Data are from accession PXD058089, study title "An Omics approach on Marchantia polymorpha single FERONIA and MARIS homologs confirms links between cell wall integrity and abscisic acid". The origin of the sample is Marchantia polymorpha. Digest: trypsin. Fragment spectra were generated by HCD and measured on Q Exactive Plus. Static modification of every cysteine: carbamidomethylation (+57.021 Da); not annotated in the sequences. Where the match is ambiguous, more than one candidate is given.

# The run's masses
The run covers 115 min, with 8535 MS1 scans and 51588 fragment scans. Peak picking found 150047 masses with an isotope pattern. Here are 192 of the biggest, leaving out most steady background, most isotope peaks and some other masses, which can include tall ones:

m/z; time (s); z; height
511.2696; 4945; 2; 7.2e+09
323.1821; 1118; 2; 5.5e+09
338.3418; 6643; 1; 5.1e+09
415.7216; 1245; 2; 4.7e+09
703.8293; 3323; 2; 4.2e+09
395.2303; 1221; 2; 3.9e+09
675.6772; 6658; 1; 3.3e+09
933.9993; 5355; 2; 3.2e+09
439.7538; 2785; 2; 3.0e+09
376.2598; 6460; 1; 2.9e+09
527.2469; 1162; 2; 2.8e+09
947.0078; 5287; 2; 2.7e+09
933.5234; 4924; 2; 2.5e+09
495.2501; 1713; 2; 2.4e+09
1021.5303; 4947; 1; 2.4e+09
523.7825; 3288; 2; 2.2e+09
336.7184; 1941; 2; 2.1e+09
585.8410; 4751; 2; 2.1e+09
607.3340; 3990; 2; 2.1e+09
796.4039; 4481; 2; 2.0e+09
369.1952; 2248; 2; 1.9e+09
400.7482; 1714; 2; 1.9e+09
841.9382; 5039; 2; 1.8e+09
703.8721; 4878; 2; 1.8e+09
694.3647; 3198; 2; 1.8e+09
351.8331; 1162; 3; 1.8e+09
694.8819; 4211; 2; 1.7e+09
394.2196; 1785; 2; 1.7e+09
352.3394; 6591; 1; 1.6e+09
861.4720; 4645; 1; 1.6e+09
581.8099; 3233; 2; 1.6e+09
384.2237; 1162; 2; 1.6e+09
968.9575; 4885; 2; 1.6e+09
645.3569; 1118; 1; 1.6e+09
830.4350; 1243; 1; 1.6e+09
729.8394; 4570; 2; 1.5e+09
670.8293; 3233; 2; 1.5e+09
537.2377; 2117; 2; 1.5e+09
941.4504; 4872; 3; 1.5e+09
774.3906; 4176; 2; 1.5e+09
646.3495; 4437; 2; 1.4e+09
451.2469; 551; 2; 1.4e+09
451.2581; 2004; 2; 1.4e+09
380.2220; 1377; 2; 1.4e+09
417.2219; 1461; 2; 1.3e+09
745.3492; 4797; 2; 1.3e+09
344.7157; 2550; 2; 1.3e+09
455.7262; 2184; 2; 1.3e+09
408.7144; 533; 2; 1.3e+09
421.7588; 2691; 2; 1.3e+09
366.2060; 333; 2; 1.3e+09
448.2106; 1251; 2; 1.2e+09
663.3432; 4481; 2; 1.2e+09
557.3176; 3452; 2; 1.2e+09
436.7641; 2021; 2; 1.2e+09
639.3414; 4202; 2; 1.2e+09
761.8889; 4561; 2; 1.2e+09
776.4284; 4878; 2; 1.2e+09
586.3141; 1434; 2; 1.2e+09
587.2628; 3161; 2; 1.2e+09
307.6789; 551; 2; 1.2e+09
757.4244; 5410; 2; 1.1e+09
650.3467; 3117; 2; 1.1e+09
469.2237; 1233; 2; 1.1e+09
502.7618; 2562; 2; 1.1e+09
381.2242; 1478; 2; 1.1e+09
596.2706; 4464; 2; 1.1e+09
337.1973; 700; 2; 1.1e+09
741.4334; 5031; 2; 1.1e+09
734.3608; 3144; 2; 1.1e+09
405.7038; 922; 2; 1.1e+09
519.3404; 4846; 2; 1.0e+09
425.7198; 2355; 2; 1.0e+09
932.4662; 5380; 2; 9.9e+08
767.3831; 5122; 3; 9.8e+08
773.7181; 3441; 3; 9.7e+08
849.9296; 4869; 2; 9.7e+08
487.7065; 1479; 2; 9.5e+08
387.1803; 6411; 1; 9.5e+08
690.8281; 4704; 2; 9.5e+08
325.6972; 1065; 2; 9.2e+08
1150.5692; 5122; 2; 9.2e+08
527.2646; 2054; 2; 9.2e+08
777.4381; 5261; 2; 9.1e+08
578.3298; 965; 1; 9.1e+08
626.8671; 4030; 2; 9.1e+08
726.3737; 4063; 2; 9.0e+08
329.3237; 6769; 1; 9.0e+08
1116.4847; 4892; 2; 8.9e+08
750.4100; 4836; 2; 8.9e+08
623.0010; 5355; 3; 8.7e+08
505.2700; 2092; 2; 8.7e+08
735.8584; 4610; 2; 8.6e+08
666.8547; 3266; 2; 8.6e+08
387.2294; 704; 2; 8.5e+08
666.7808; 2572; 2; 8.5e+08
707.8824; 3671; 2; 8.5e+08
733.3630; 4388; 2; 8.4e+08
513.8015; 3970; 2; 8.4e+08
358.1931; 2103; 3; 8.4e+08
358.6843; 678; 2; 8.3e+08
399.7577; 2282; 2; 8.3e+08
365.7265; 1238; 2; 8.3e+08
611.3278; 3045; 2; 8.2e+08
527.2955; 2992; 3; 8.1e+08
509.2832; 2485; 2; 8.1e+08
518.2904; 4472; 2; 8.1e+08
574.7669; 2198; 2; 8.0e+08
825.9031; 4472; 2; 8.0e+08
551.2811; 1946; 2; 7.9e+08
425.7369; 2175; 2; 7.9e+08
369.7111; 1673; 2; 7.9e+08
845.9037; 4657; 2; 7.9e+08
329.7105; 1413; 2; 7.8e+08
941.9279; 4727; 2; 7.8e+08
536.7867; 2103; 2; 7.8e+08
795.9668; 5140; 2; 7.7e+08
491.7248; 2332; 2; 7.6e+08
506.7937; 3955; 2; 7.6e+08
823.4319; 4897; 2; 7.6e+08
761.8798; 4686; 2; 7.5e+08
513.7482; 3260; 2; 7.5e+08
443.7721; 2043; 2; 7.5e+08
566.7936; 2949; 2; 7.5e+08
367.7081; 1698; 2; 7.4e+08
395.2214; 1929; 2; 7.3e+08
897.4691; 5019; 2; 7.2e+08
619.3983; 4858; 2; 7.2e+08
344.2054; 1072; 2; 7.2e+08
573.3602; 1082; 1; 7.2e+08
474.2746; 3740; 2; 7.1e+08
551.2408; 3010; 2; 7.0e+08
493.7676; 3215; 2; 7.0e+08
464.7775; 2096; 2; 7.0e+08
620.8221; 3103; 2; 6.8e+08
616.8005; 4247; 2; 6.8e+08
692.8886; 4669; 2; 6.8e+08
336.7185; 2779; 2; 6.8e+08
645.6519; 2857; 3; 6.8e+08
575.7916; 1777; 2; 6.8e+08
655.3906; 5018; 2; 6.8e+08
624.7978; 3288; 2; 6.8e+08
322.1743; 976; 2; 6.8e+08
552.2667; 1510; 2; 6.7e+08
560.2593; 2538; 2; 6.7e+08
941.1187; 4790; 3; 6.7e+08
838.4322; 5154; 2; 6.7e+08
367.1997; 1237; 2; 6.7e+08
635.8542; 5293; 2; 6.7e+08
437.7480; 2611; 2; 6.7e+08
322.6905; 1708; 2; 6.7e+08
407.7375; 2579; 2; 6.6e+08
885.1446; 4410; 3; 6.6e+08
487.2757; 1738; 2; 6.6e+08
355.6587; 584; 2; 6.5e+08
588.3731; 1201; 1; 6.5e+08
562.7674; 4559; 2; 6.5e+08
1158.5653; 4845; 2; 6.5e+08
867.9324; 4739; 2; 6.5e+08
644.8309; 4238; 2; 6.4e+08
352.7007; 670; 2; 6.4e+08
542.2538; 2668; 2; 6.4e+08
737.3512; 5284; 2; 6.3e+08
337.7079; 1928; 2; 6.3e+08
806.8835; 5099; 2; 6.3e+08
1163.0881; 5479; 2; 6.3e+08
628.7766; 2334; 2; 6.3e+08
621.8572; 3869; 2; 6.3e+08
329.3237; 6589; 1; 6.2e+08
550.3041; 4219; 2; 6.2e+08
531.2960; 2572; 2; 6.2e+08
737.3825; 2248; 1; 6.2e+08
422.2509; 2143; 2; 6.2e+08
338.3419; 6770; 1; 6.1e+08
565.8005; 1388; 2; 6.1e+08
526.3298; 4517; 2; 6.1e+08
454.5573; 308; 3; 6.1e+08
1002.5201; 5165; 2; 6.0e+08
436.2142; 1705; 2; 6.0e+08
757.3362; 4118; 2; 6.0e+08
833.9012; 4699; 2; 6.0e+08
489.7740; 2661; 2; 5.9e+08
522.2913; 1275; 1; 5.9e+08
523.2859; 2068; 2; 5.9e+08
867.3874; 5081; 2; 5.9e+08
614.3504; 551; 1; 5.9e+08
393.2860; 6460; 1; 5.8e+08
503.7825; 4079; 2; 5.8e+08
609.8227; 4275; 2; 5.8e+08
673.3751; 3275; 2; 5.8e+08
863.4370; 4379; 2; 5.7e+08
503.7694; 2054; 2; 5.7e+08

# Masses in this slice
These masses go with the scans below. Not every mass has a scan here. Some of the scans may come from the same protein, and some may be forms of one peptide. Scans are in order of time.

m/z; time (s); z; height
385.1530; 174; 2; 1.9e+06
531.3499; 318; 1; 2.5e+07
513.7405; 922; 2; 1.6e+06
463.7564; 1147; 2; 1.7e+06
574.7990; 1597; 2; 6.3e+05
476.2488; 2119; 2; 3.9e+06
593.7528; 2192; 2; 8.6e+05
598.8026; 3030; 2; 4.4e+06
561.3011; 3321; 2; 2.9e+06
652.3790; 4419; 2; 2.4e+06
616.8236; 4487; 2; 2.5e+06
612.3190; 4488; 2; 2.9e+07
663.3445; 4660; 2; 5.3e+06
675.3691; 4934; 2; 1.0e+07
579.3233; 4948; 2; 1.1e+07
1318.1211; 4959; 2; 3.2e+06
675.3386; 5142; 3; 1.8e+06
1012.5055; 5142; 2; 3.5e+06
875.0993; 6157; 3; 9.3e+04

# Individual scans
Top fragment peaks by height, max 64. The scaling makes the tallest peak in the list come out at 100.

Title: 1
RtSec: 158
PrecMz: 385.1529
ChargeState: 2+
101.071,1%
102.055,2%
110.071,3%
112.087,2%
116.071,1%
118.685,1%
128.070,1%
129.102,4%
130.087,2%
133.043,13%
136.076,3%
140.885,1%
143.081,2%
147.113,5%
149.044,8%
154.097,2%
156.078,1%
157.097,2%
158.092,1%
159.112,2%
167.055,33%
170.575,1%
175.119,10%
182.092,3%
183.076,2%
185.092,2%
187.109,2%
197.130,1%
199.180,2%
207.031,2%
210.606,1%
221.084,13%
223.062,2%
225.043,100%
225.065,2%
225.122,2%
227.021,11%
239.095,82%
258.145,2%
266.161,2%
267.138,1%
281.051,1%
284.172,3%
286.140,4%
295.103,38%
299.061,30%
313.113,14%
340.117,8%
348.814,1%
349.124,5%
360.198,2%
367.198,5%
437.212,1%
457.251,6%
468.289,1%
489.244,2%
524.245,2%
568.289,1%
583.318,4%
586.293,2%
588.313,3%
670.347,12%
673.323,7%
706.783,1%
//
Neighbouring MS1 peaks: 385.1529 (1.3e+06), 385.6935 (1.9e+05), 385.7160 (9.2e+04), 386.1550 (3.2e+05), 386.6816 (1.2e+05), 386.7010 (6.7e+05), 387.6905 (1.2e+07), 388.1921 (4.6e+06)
Peaks accounted for: none made
Top candidate: no reliable match

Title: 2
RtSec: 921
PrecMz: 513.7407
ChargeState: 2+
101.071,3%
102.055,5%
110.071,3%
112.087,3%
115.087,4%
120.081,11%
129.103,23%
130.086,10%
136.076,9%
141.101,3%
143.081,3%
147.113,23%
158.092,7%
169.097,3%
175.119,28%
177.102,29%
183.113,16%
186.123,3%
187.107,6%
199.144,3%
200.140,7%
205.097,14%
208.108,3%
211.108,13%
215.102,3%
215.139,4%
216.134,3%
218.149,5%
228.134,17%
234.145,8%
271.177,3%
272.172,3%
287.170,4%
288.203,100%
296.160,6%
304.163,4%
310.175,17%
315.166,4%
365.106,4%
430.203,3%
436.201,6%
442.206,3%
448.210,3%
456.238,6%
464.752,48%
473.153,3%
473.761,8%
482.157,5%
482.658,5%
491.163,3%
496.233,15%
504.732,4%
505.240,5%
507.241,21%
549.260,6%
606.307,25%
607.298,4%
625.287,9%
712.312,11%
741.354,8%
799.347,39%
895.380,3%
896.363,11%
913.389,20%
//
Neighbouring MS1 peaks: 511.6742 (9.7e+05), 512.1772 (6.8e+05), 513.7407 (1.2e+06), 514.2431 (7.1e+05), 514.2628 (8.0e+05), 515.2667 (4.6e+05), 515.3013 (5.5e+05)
Peaks accounted for:
* 147.113 = y1+
* 310.175 = y2+
* 625.287 = y5+
* 712.312 = y6+
* 799.347 = y7+
* 913.389 = y8+
* 228.134 = b2+
* 315.166 = b3+
* 129.103 = y1-H2O+
* 130.086 = y1-NH3+
* 895.380 = y8-H2O+
* 896.363 = y8-NH3+
* 211.108 = b2-NH3+
* 200.140 = a2+
* 287.170 = a3+
* 504.732 = precursor-H2O++
* 102.055 = immonium E
* 136.076 = immonium Y
Top candidate: LNSSEGEYK
Confidence: 99%

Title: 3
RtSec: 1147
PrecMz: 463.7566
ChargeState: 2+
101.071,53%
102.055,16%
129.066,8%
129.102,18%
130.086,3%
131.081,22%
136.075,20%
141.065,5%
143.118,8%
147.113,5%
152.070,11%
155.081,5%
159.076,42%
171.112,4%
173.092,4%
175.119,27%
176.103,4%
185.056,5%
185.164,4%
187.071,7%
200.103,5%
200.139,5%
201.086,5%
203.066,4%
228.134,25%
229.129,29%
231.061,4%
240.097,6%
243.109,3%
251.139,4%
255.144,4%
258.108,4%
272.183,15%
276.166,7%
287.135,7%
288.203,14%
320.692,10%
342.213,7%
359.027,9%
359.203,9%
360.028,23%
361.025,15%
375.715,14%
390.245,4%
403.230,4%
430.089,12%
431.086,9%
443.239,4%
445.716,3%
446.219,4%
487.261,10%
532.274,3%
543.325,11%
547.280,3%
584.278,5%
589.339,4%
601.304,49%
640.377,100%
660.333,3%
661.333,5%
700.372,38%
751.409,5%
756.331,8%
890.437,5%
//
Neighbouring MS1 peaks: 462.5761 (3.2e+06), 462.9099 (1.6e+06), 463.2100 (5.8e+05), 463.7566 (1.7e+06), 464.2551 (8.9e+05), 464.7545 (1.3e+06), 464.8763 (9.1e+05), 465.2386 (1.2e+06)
Peaks accounted for:
* 175.119 = y1+
* 276.166 = y2+
* 543.325 = y5+
* 640.377 = y6+
* 320.692 = y6++
* 159.076 = b2+
* 287.135 = b3+
* 751.409 = y7-NH3+
* 375.715 = y7-H2O++
* 141.065 = b2-H2O+
* 131.081 = a2+
* 101.071 = immonium Q
Top candidate: SAQPGPITR
Confidence: 95%
Probable co-eluting peptide: GGIVNQSPR/2 at m/z 464.25, with b3+ 228.134, y3+ 359.203, y4+ 487.261, y5+ 601.304, y6+ 700.372

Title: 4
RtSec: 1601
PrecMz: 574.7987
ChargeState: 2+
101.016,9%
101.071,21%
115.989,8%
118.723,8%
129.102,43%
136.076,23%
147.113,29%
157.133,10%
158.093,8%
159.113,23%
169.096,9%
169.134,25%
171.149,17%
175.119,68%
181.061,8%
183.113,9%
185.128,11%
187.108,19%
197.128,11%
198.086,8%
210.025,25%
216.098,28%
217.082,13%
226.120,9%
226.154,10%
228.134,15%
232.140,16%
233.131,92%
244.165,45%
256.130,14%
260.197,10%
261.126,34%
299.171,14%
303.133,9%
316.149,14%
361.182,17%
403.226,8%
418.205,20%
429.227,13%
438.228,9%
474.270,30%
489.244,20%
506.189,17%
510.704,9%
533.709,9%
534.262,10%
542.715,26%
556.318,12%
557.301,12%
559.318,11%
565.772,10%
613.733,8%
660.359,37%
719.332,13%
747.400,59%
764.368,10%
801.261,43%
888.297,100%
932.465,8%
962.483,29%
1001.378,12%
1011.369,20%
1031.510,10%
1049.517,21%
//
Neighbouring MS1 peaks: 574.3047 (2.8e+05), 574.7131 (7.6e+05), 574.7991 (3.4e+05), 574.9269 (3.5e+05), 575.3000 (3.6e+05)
Peaks accounted for:
* 175.119 = y1+
* 232.140 = y2+
* 361.182 = y3+
* 474.270 = y4+
* 660.359 = y6+
* 747.400 = y7+
* 438.228 = y8++
* 962.483 = y9+
* 1049.517 = y10+
* 187.108 = b2+
* 158.093 = y1-NH3+
* 556.318 = y5-NH3+
* 429.227 = y8-H2O++
* 1031.510 = y10-H2O+
* 169.096 = b2-H2O+
* 256.130 = b3-H2O+
* 159.113 = a2+
* 101.071 = immonium Q
Top candidate: VSSQSSVIEGR
Confidence: 99%

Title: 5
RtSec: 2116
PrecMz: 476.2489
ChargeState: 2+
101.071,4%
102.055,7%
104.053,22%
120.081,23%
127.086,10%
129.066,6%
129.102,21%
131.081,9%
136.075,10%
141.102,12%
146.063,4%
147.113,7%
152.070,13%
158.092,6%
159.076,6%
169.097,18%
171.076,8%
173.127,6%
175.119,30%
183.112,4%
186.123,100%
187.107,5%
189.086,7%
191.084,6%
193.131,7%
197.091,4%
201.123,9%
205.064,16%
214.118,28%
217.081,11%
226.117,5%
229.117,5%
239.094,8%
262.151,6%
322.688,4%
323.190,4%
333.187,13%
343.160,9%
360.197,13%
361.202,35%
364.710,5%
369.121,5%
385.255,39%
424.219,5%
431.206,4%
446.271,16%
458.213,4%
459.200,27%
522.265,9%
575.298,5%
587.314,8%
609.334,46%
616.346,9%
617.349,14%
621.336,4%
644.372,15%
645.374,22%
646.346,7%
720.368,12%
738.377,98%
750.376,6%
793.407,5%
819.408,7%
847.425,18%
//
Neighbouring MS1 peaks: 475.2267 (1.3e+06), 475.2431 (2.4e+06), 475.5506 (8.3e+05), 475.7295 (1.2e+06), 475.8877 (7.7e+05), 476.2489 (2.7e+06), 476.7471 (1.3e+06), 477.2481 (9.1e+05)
Peaks accounted for:
* 175.119 = y1+
* 262.151 = y2+
* 333.187 = y3+
* 446.271 = y4+
* 609.334 = y5+
* 738.377 = y6+
* 214.118 = b2+
* 343.160 = b3+
* 158.092 = y1-NH3+
* 720.368 = y6-H2O+
* 197.091 = b2-NH3+
* 186.123 = a2+
* 131.081 = int. AS-CO
* 159.076 = int. AS
* 201.123 = int. VE-CO
* 229.117 = int. VE
* 102.055 = immonium E
* 136.075 = immonium Y
Top candidate: NVEYLASR
Confidence: 99%

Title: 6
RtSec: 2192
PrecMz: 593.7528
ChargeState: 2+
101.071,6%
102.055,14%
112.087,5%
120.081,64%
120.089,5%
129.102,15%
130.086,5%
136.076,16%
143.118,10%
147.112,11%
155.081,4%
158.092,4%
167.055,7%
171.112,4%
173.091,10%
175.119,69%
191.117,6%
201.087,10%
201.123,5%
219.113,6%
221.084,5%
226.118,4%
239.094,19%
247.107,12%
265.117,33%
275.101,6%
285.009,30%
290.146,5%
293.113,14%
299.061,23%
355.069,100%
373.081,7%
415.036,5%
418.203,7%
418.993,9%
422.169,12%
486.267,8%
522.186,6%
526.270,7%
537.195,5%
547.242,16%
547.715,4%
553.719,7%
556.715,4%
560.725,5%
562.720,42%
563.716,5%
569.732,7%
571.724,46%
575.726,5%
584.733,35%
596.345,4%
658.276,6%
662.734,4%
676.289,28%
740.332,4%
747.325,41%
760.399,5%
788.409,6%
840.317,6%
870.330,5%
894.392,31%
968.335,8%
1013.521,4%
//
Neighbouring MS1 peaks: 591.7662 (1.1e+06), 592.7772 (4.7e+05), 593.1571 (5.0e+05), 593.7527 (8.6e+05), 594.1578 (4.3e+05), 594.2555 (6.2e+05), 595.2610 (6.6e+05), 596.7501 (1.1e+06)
Peaks accounted for:
* 175.119 = y1+
* 290.146 = y2+
* 418.203 = y3+
* 547.242 = y4+
* 676.289 = y5+
* 747.325 = y6+
* 894.392 = y7+
* 293.113 = b2+
* 158.092 = y1-NH3+
* 658.276 = y5-H2O+
* 275.101 = b2-H2O+
* 422.169 = b3-H2O+
* 102.055 = a1+
* 265.117 = a2+
* 101.071 = immonium Q
* 112.087 = immonium R-NH3
* 120.081 = immonium F
* 136.076 = immonium Y
Top candidate: EYFAEEQDR
Confidence: 99%

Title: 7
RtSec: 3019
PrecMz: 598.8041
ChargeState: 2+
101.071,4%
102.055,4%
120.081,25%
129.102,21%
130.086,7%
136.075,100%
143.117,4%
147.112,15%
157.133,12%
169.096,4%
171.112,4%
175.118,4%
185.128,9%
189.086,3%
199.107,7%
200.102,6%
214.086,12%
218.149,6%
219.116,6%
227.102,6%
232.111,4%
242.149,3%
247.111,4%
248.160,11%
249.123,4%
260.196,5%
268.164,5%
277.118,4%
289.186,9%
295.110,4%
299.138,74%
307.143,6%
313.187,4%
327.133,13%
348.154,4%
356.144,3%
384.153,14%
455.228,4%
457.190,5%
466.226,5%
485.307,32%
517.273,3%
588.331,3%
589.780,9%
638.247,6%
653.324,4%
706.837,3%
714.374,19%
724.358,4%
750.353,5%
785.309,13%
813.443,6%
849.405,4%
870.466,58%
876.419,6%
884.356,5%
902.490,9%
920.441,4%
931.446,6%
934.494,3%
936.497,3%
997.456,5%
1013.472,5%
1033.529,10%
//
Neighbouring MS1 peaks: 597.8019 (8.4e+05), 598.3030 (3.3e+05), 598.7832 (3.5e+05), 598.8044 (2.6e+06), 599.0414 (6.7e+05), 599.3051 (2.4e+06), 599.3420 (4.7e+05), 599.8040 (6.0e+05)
Peaks accounted for:
* 147.112 = y1+
* 218.149 = y2+
* 289.186 = y3+
* 485.307 = y5+
* 714.374 = y7+
* 813.443 = y8+
* 870.466 = y9+
* 1033.529 = y10+
* 517.273 = y10++
* 327.133 = b2+
* 384.153 = b3+
* 129.102 = y1-H2O+
* 130.086 = y1-NH3+
* 299.138 = a2+
* 143.117 = int. VA-CO
* 171.112 = int. VA
* 242.149 = int. VAA
* 268.164 = int. PVA
* 136.075 = immonium Y
Top candidate: YYGVNDPVAAK
Confidence: 99%

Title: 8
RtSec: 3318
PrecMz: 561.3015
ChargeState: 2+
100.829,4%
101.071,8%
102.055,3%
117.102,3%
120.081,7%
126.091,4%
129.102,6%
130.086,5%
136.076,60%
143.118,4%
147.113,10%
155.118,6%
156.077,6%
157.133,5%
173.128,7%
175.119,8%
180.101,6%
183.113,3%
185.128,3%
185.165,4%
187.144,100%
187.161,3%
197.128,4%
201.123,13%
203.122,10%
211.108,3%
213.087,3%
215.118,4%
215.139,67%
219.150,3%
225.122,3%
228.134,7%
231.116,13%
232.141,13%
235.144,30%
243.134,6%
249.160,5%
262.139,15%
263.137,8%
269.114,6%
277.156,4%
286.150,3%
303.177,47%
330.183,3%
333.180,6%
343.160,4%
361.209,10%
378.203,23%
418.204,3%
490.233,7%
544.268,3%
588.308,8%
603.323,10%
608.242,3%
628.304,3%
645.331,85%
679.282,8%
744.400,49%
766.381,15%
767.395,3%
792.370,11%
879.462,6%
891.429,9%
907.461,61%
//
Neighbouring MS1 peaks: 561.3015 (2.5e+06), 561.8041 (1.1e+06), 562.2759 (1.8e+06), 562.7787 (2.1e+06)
Peaks accounted for:
* 175.119 = y1+
* 303.177 = y2+
* 418.204 = y3+
* 588.308 = y5+
* 645.331 = y6+
* 744.400 = y7+
* 907.461 = y8+
* 215.139 = b2+
* 378.203 = b3+
* 286.150 = y2-NH3+
* 628.304 = y6-NH3+
* 197.128 = b2-H2O+
* 187.144 = a2+
* 228.134 = int. GGL
* 235.144 = int. YV-CO
* 249.160 = int. LY-CO
* 263.137 = int. YV
* 277.156 = int. LY
* 343.160 = int. GGLD
* 101.071 = immonium Q
* 136.076 = immonium Y
Top candidate: TLYVGGLDQR
Confidence: 99%

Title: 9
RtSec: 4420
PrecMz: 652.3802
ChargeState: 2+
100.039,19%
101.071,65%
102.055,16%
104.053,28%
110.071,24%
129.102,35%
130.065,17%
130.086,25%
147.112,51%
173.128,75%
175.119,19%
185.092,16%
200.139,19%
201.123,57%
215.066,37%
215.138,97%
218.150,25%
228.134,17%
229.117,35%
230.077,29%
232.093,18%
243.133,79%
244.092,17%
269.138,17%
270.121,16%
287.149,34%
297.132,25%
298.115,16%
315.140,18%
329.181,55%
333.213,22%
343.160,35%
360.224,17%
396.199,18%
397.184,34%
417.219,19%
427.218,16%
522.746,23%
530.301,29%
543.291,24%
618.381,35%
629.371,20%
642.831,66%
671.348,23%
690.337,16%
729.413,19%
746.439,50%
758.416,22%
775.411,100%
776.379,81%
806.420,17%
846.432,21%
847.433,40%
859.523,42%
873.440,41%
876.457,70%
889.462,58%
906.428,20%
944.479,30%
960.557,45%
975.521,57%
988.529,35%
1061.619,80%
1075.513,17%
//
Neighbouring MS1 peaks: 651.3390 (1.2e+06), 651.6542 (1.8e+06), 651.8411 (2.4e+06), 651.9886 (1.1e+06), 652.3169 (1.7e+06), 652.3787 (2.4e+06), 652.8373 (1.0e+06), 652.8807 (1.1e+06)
Peaks accounted for:
* 147.112 = y1+
* 333.213 = y3+
* 618.381 = y6+
* 746.439 = y7+
* 859.523 = y8+
* 1061.619 = y10+
* 243.133 = b2+
* 129.102 = y1-H2O+
* 130.086 = y1-NH3+
* 729.413 = y7-NH3+
* 427.218 = b4-H2O+
* 215.138 = a2+
* 101.071 = immonium Q
* 102.055 = immonium E
Top candidate: LETTLQTALSVK
Confidence: 99%
Probable co-eluting peptide: SLQVTPTAMLSR/2 at m/z 652.36, with y1+ 175.119, b2+ 201.123, b3+ 329.181, y7+ 775.411, y8+ 876.457, y9+ 975.521

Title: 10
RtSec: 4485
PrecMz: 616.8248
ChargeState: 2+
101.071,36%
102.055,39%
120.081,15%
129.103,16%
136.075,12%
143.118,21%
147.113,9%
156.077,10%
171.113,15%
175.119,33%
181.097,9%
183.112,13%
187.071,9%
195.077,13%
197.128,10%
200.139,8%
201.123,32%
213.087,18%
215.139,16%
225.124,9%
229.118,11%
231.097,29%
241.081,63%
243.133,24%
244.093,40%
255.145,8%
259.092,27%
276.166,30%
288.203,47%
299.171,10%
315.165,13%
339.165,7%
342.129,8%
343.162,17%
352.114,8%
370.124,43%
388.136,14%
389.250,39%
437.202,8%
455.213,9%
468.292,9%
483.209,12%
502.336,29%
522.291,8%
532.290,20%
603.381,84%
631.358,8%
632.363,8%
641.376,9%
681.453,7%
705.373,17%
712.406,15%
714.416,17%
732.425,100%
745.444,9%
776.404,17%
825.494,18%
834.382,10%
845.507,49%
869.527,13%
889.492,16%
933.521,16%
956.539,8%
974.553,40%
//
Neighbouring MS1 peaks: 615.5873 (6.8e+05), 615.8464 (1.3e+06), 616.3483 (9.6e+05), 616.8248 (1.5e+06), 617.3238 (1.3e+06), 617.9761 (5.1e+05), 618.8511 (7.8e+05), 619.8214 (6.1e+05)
Peaks accounted for:
* 175.119 = y1+
* 276.166 = y2+
* 389.250 = y3+
* 502.336 = y4+
* 603.381 = y5+
* 732.425 = y6+
* 845.507 = y7+
* 974.553 = y8+
* 259.092 = b2+
* 388.136 = b3+
* 714.416 = y6-H2O+
* 956.539 = y8-H2O+
* 241.081 = b2-H2O+
* 370.124 = b3-H2O+
* 483.209 = b4-H2O+
* 102.055 = a1+
* 231.097 = a2+
* 197.128 = int. TL-H2O
* 215.139 = int. TL
* 225.124 = int. EL-H2O
* 243.133 = int. EL
Top candidate: EEELETLITR
Confidence: 99%

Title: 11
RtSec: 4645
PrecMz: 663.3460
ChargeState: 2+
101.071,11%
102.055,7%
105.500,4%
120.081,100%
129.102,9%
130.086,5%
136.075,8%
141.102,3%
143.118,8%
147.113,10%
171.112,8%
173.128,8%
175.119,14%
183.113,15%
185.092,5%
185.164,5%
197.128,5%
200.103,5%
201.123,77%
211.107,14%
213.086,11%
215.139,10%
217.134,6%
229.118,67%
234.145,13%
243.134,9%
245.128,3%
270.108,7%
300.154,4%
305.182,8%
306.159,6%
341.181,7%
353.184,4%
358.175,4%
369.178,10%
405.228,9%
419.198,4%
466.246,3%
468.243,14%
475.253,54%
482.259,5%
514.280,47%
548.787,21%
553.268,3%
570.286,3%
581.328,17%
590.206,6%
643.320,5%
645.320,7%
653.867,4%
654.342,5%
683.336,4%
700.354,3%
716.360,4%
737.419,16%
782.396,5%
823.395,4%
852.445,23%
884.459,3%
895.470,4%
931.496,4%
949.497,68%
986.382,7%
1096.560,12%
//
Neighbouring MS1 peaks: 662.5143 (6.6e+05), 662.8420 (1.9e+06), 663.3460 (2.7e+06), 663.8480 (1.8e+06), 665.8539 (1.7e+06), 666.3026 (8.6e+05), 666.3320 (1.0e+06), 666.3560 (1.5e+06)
Peaks accounted for:
* 147.113 = y1+
* 234.145 = y2+
* 305.182 = y3+
* 468.243 = y4+
* 581.328 = y5+
* 737.419 = y7+
* 852.445 = y8+
* 949.497 = y9+
* 475.253 = y9++
* 1096.560 = y10+
* 548.787 = y10++
* 229.118 = b2+
* 129.102 = y1-H2O+
* 130.086 = y1-NH3+
* 931.496 = y9-H2O+
* 466.246 = y9-H2O++
* 211.107 = b2-H2O+
* 358.175 = b3-H2O+
* 102.055 = a1+
* 201.123 = a2+
* 185.092 = int. PD-CO
* 213.086 = int. PD
* 217.134 = int. FP-CO
* 245.128 = int. FP
* 270.108 = int. PDG
* 369.178 = int. PDGV
* 482.259 = int. PDGVL
* 645.320 = int. PDGVLY
* 120.081 = immonium F
* 136.075 = immonium Y
Top candidate: EVFPDGVLYASK via the M+1 peak
Confidence: 99%

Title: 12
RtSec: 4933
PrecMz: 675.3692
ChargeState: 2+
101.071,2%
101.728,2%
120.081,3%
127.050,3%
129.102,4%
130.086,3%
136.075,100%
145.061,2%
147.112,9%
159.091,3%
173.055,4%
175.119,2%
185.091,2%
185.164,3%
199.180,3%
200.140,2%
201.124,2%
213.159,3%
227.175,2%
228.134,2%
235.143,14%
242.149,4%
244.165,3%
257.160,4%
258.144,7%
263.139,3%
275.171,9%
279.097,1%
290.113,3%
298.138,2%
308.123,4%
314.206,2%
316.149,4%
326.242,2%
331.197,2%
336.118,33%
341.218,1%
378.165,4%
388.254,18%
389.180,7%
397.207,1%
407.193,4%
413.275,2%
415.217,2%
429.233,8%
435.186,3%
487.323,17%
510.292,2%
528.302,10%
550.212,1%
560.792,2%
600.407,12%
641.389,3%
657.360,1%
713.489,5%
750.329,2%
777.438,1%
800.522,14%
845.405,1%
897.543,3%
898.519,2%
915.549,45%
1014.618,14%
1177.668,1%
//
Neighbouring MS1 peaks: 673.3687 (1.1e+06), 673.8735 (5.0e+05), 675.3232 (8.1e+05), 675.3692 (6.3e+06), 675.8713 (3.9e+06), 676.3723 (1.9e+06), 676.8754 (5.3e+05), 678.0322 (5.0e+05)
Peaks accounted for:
* 147.112 = y1+
* 275.171 = y2+
* 388.254 = y3+
* 487.323 = y4+
* 600.407 = y5+
* 713.489 = y6+
* 800.522 = y7+
* 915.549 = y8+
* 1014.618 = y9+
* 173.055 = b2+
* 336.118 = b3+
* 435.186 = b4+
* 550.212 = b5+
* 750.329 = b7+
* 129.102 = y1-H2O+
* 130.086 = y1-NH3+
* 257.160 = y2-H2O+
* 258.144 = y2-NH3+
* 897.543 = y8-H2O+
* 898.519 = y8-NH3+
* 845.405 = b8-H2O+
* 145.061 = a2+
* 308.123 = a3+
* 407.193 = a4+
* 185.164 = int. IV-CO
* 199.180 = int. LI-CO
* 201.124 = int. SL
* 213.159 = int. IV
* 227.175 = int. LI
* 235.143 = int. YV-CO
* 242.149 = int. LQ
* 263.139 = int. YV
* 279.097 = int. DY
* 298.138 = int. DSL-H2O
* 314.206 = int. SLI
* 316.149 = int. DSL
* 326.242 = int. LIV
* 341.218 = int. VLQ
* 378.165 = int. DYV
* 413.275 = int. SLIV
* 415.217 = int. VDSL
* 429.233 = int. DSLI
* 101.071 = immonium Q
* 136.075 = immonium Y
Top candidate: GDYVDSLIVLQK
Confidence: 99%

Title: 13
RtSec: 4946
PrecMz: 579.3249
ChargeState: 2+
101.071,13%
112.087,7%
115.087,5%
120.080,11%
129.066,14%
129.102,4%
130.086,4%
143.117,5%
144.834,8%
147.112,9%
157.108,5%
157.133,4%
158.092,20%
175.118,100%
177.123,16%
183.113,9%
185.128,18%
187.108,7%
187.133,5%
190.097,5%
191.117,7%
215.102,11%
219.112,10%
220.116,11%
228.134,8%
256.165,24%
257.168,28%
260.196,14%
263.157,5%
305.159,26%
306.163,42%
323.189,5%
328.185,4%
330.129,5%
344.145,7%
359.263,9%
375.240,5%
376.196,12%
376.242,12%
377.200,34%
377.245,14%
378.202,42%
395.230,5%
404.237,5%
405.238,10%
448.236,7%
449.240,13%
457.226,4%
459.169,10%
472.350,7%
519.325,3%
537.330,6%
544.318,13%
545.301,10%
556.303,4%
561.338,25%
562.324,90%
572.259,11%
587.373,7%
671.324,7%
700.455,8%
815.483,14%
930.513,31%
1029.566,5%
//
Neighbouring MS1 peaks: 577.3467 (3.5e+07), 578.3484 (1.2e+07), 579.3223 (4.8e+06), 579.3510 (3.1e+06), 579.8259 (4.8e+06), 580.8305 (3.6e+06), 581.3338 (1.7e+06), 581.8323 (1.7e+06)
Peaks accounted for:
* 147.112 = y1+
* 260.196 = y2+
* 359.263 = y3+
* 472.350 = y4+
* 587.373 = y5+
* 700.455 = y6+
* 815.483 = y7+
* 930.513 = y8+
* 1029.566 = y9+
* 129.066 = b2+
* 228.134 = b3+
* 129.102 = y1-H2O+
* 130.086 = y1-NH3+
* 101.071 = a2+
Top candidate: GAVDDLDLVLK
Confidence: 99%

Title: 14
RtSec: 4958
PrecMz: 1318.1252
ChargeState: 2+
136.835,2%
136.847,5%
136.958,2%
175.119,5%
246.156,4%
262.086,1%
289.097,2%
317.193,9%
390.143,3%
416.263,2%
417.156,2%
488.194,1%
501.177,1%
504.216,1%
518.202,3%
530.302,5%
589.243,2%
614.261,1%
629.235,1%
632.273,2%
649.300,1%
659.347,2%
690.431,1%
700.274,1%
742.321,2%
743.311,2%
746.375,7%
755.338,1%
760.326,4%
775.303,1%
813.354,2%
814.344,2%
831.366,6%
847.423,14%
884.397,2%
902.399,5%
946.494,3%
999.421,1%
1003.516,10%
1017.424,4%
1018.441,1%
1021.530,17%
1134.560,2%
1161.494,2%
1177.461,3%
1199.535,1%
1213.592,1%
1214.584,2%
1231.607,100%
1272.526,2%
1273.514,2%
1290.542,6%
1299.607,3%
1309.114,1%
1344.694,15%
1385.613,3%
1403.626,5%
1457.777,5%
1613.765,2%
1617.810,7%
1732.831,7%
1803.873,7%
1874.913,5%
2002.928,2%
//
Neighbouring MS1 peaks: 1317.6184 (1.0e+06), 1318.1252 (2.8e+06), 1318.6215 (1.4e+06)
Peaks accounted for: none made
Top candidate: unknown

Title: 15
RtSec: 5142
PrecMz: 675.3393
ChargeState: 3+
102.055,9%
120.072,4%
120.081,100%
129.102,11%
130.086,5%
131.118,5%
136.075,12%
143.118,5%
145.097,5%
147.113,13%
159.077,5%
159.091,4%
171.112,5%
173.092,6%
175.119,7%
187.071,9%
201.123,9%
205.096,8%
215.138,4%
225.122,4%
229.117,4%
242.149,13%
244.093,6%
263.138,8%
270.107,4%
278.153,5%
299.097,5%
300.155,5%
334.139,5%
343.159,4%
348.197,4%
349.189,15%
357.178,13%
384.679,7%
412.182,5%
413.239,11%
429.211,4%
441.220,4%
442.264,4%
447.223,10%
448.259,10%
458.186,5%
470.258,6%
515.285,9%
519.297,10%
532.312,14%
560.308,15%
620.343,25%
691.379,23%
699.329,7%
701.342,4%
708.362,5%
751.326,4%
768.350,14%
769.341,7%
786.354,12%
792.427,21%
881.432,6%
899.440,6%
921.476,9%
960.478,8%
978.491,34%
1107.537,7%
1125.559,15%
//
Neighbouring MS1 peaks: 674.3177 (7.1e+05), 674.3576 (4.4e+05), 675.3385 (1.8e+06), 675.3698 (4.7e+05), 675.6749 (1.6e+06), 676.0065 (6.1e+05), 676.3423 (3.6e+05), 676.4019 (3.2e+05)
Peaks accounted for:
* 147.113 = y1+
* 278.153 = y2+
* 349.189 = y3+
* 448.259 = y4+
* 519.297 = y5+
* 620.343 = y6+
* 691.379 = y7+
* 792.427 = y8+
* 921.476 = y9+
* 978.491 = y10+
* 1125.559 = y11+
* 242.149 = b2+
* 357.178 = b3+
* 470.258 = b4+
* 699.329 = b6+
* 786.354 = b7+
* 899.440 = b8+
* 129.102 = y1-H2O+
* 130.086 = y1-NH3+
* 960.478 = y10-H2O+
* 1107.537 = y11-H2O+
* 225.122 = b2-NH3+
* 768.350 = b7-H2O+
* 769.341 = b7-NH3+
* 881.432 = b8-H2O+
* 442.264 = a4+
* 143.118 = int. AV-CO
* 145.097 = int. TA-CO
* 159.077 = int. GE-CO
* 171.112 = int. AV
* 173.092 = int. TA
* 187.071 = int. GE
* 201.123 = int. SL
* 205.096 = int. FG
* 229.117 = int. DI
* 244.093 = int. QD
* 334.139 = int. FGE
* 343.159 = int. DIN
* 447.223 = int. LFGE
* 458.186 = int. DIND
* 102.055 = immonium E
* 120.081 = immonium F
Top candidate: IQDINDSLFGETATAVAMK
Confidence: 99%

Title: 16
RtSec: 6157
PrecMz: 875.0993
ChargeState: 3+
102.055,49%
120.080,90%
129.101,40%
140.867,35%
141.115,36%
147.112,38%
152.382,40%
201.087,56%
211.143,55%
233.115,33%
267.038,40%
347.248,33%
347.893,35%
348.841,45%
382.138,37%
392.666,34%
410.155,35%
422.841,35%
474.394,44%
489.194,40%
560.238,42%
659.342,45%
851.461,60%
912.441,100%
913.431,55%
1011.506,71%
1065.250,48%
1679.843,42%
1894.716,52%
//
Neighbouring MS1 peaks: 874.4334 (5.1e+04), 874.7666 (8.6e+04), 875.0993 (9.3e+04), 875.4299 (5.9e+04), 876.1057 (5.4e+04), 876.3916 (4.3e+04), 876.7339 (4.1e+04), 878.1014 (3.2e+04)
Peaks accounted for: none made
Top candidate: unidentified

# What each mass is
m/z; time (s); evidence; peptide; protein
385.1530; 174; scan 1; no label; -
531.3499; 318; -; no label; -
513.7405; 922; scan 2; LNSSEGEYK; Protein transport protein SEC23 (A0A176VM71)
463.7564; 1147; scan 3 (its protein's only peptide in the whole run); SAQPGPITR; Hydroxyproline O-arabinosyltransferase-like domain-containing protein (A0AAF6AP79) (rests on one peptide)
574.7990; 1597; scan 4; VSSQSSVIEGR; NAD(P)H-hydrate epimerase (A0AAF6AVG2)
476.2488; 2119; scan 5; NVEYLASR; Serine decarboxylase (A0A176VWP5)
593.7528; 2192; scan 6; EYFAEEQDR; Uncharacterized protein (A0A176WS95)
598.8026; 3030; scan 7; YYGVNDPVAAK; Uncharacterized protein (A0A176WS95)
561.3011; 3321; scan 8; TLYVGGLDQR; Uncharacterized protein (A0A176WS95)
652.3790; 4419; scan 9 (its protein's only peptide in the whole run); LETTLQTALSVK; Uncharacterized protein (A0A176VP44) (rests on one peptide)
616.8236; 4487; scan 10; EEELETLITR; Cytochrome P450 (A0A176WAN7)
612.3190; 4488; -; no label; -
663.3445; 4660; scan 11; EVFPDGVLYASK via the M+1 peak; Serine decarboxylase (A0A176VWP5)
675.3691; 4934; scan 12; GDYVDSLIVLQK; Cytochrome P450 (A0A176WAN7)
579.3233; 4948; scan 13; GAVDDLDLVLK; Serine decarboxylase (A0A176VWP5)
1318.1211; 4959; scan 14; no label; -
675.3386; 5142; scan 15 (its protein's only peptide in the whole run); IQDINDSLFGETATAVAMK; Tim44-like domain-containing protein (A0A176WM79) (rests on one peptide)
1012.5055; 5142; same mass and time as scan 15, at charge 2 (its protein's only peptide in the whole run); IQDINDSLFGETATAVAMK; Tim44-like domain-containing protein (A0A176WM79) (rests on one peptide)
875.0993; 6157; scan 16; no label; -

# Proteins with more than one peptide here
- Scans 5, 11 and 13: 3 peptides of Serine decarboxylase (AXG93_1420s1010, A0A176VWP5). These scans cover residues 214-225, 282-292 and 365-372 of its 523 residues.
- Scans 6, 7 and 8: 3 peptides of Uncharacterized protein (AXG93_4461s1470, A0A176WS95). These scans cover residues 214-222, 296-306 and 327-336 of its 570 residues.
- Scans 10 and 12: 2 peptides of Cytochrome P450 (AXG93_1390s1190, A0A176WAN7). These scans cover residues 165-174 and 278-289 of its 520 residues.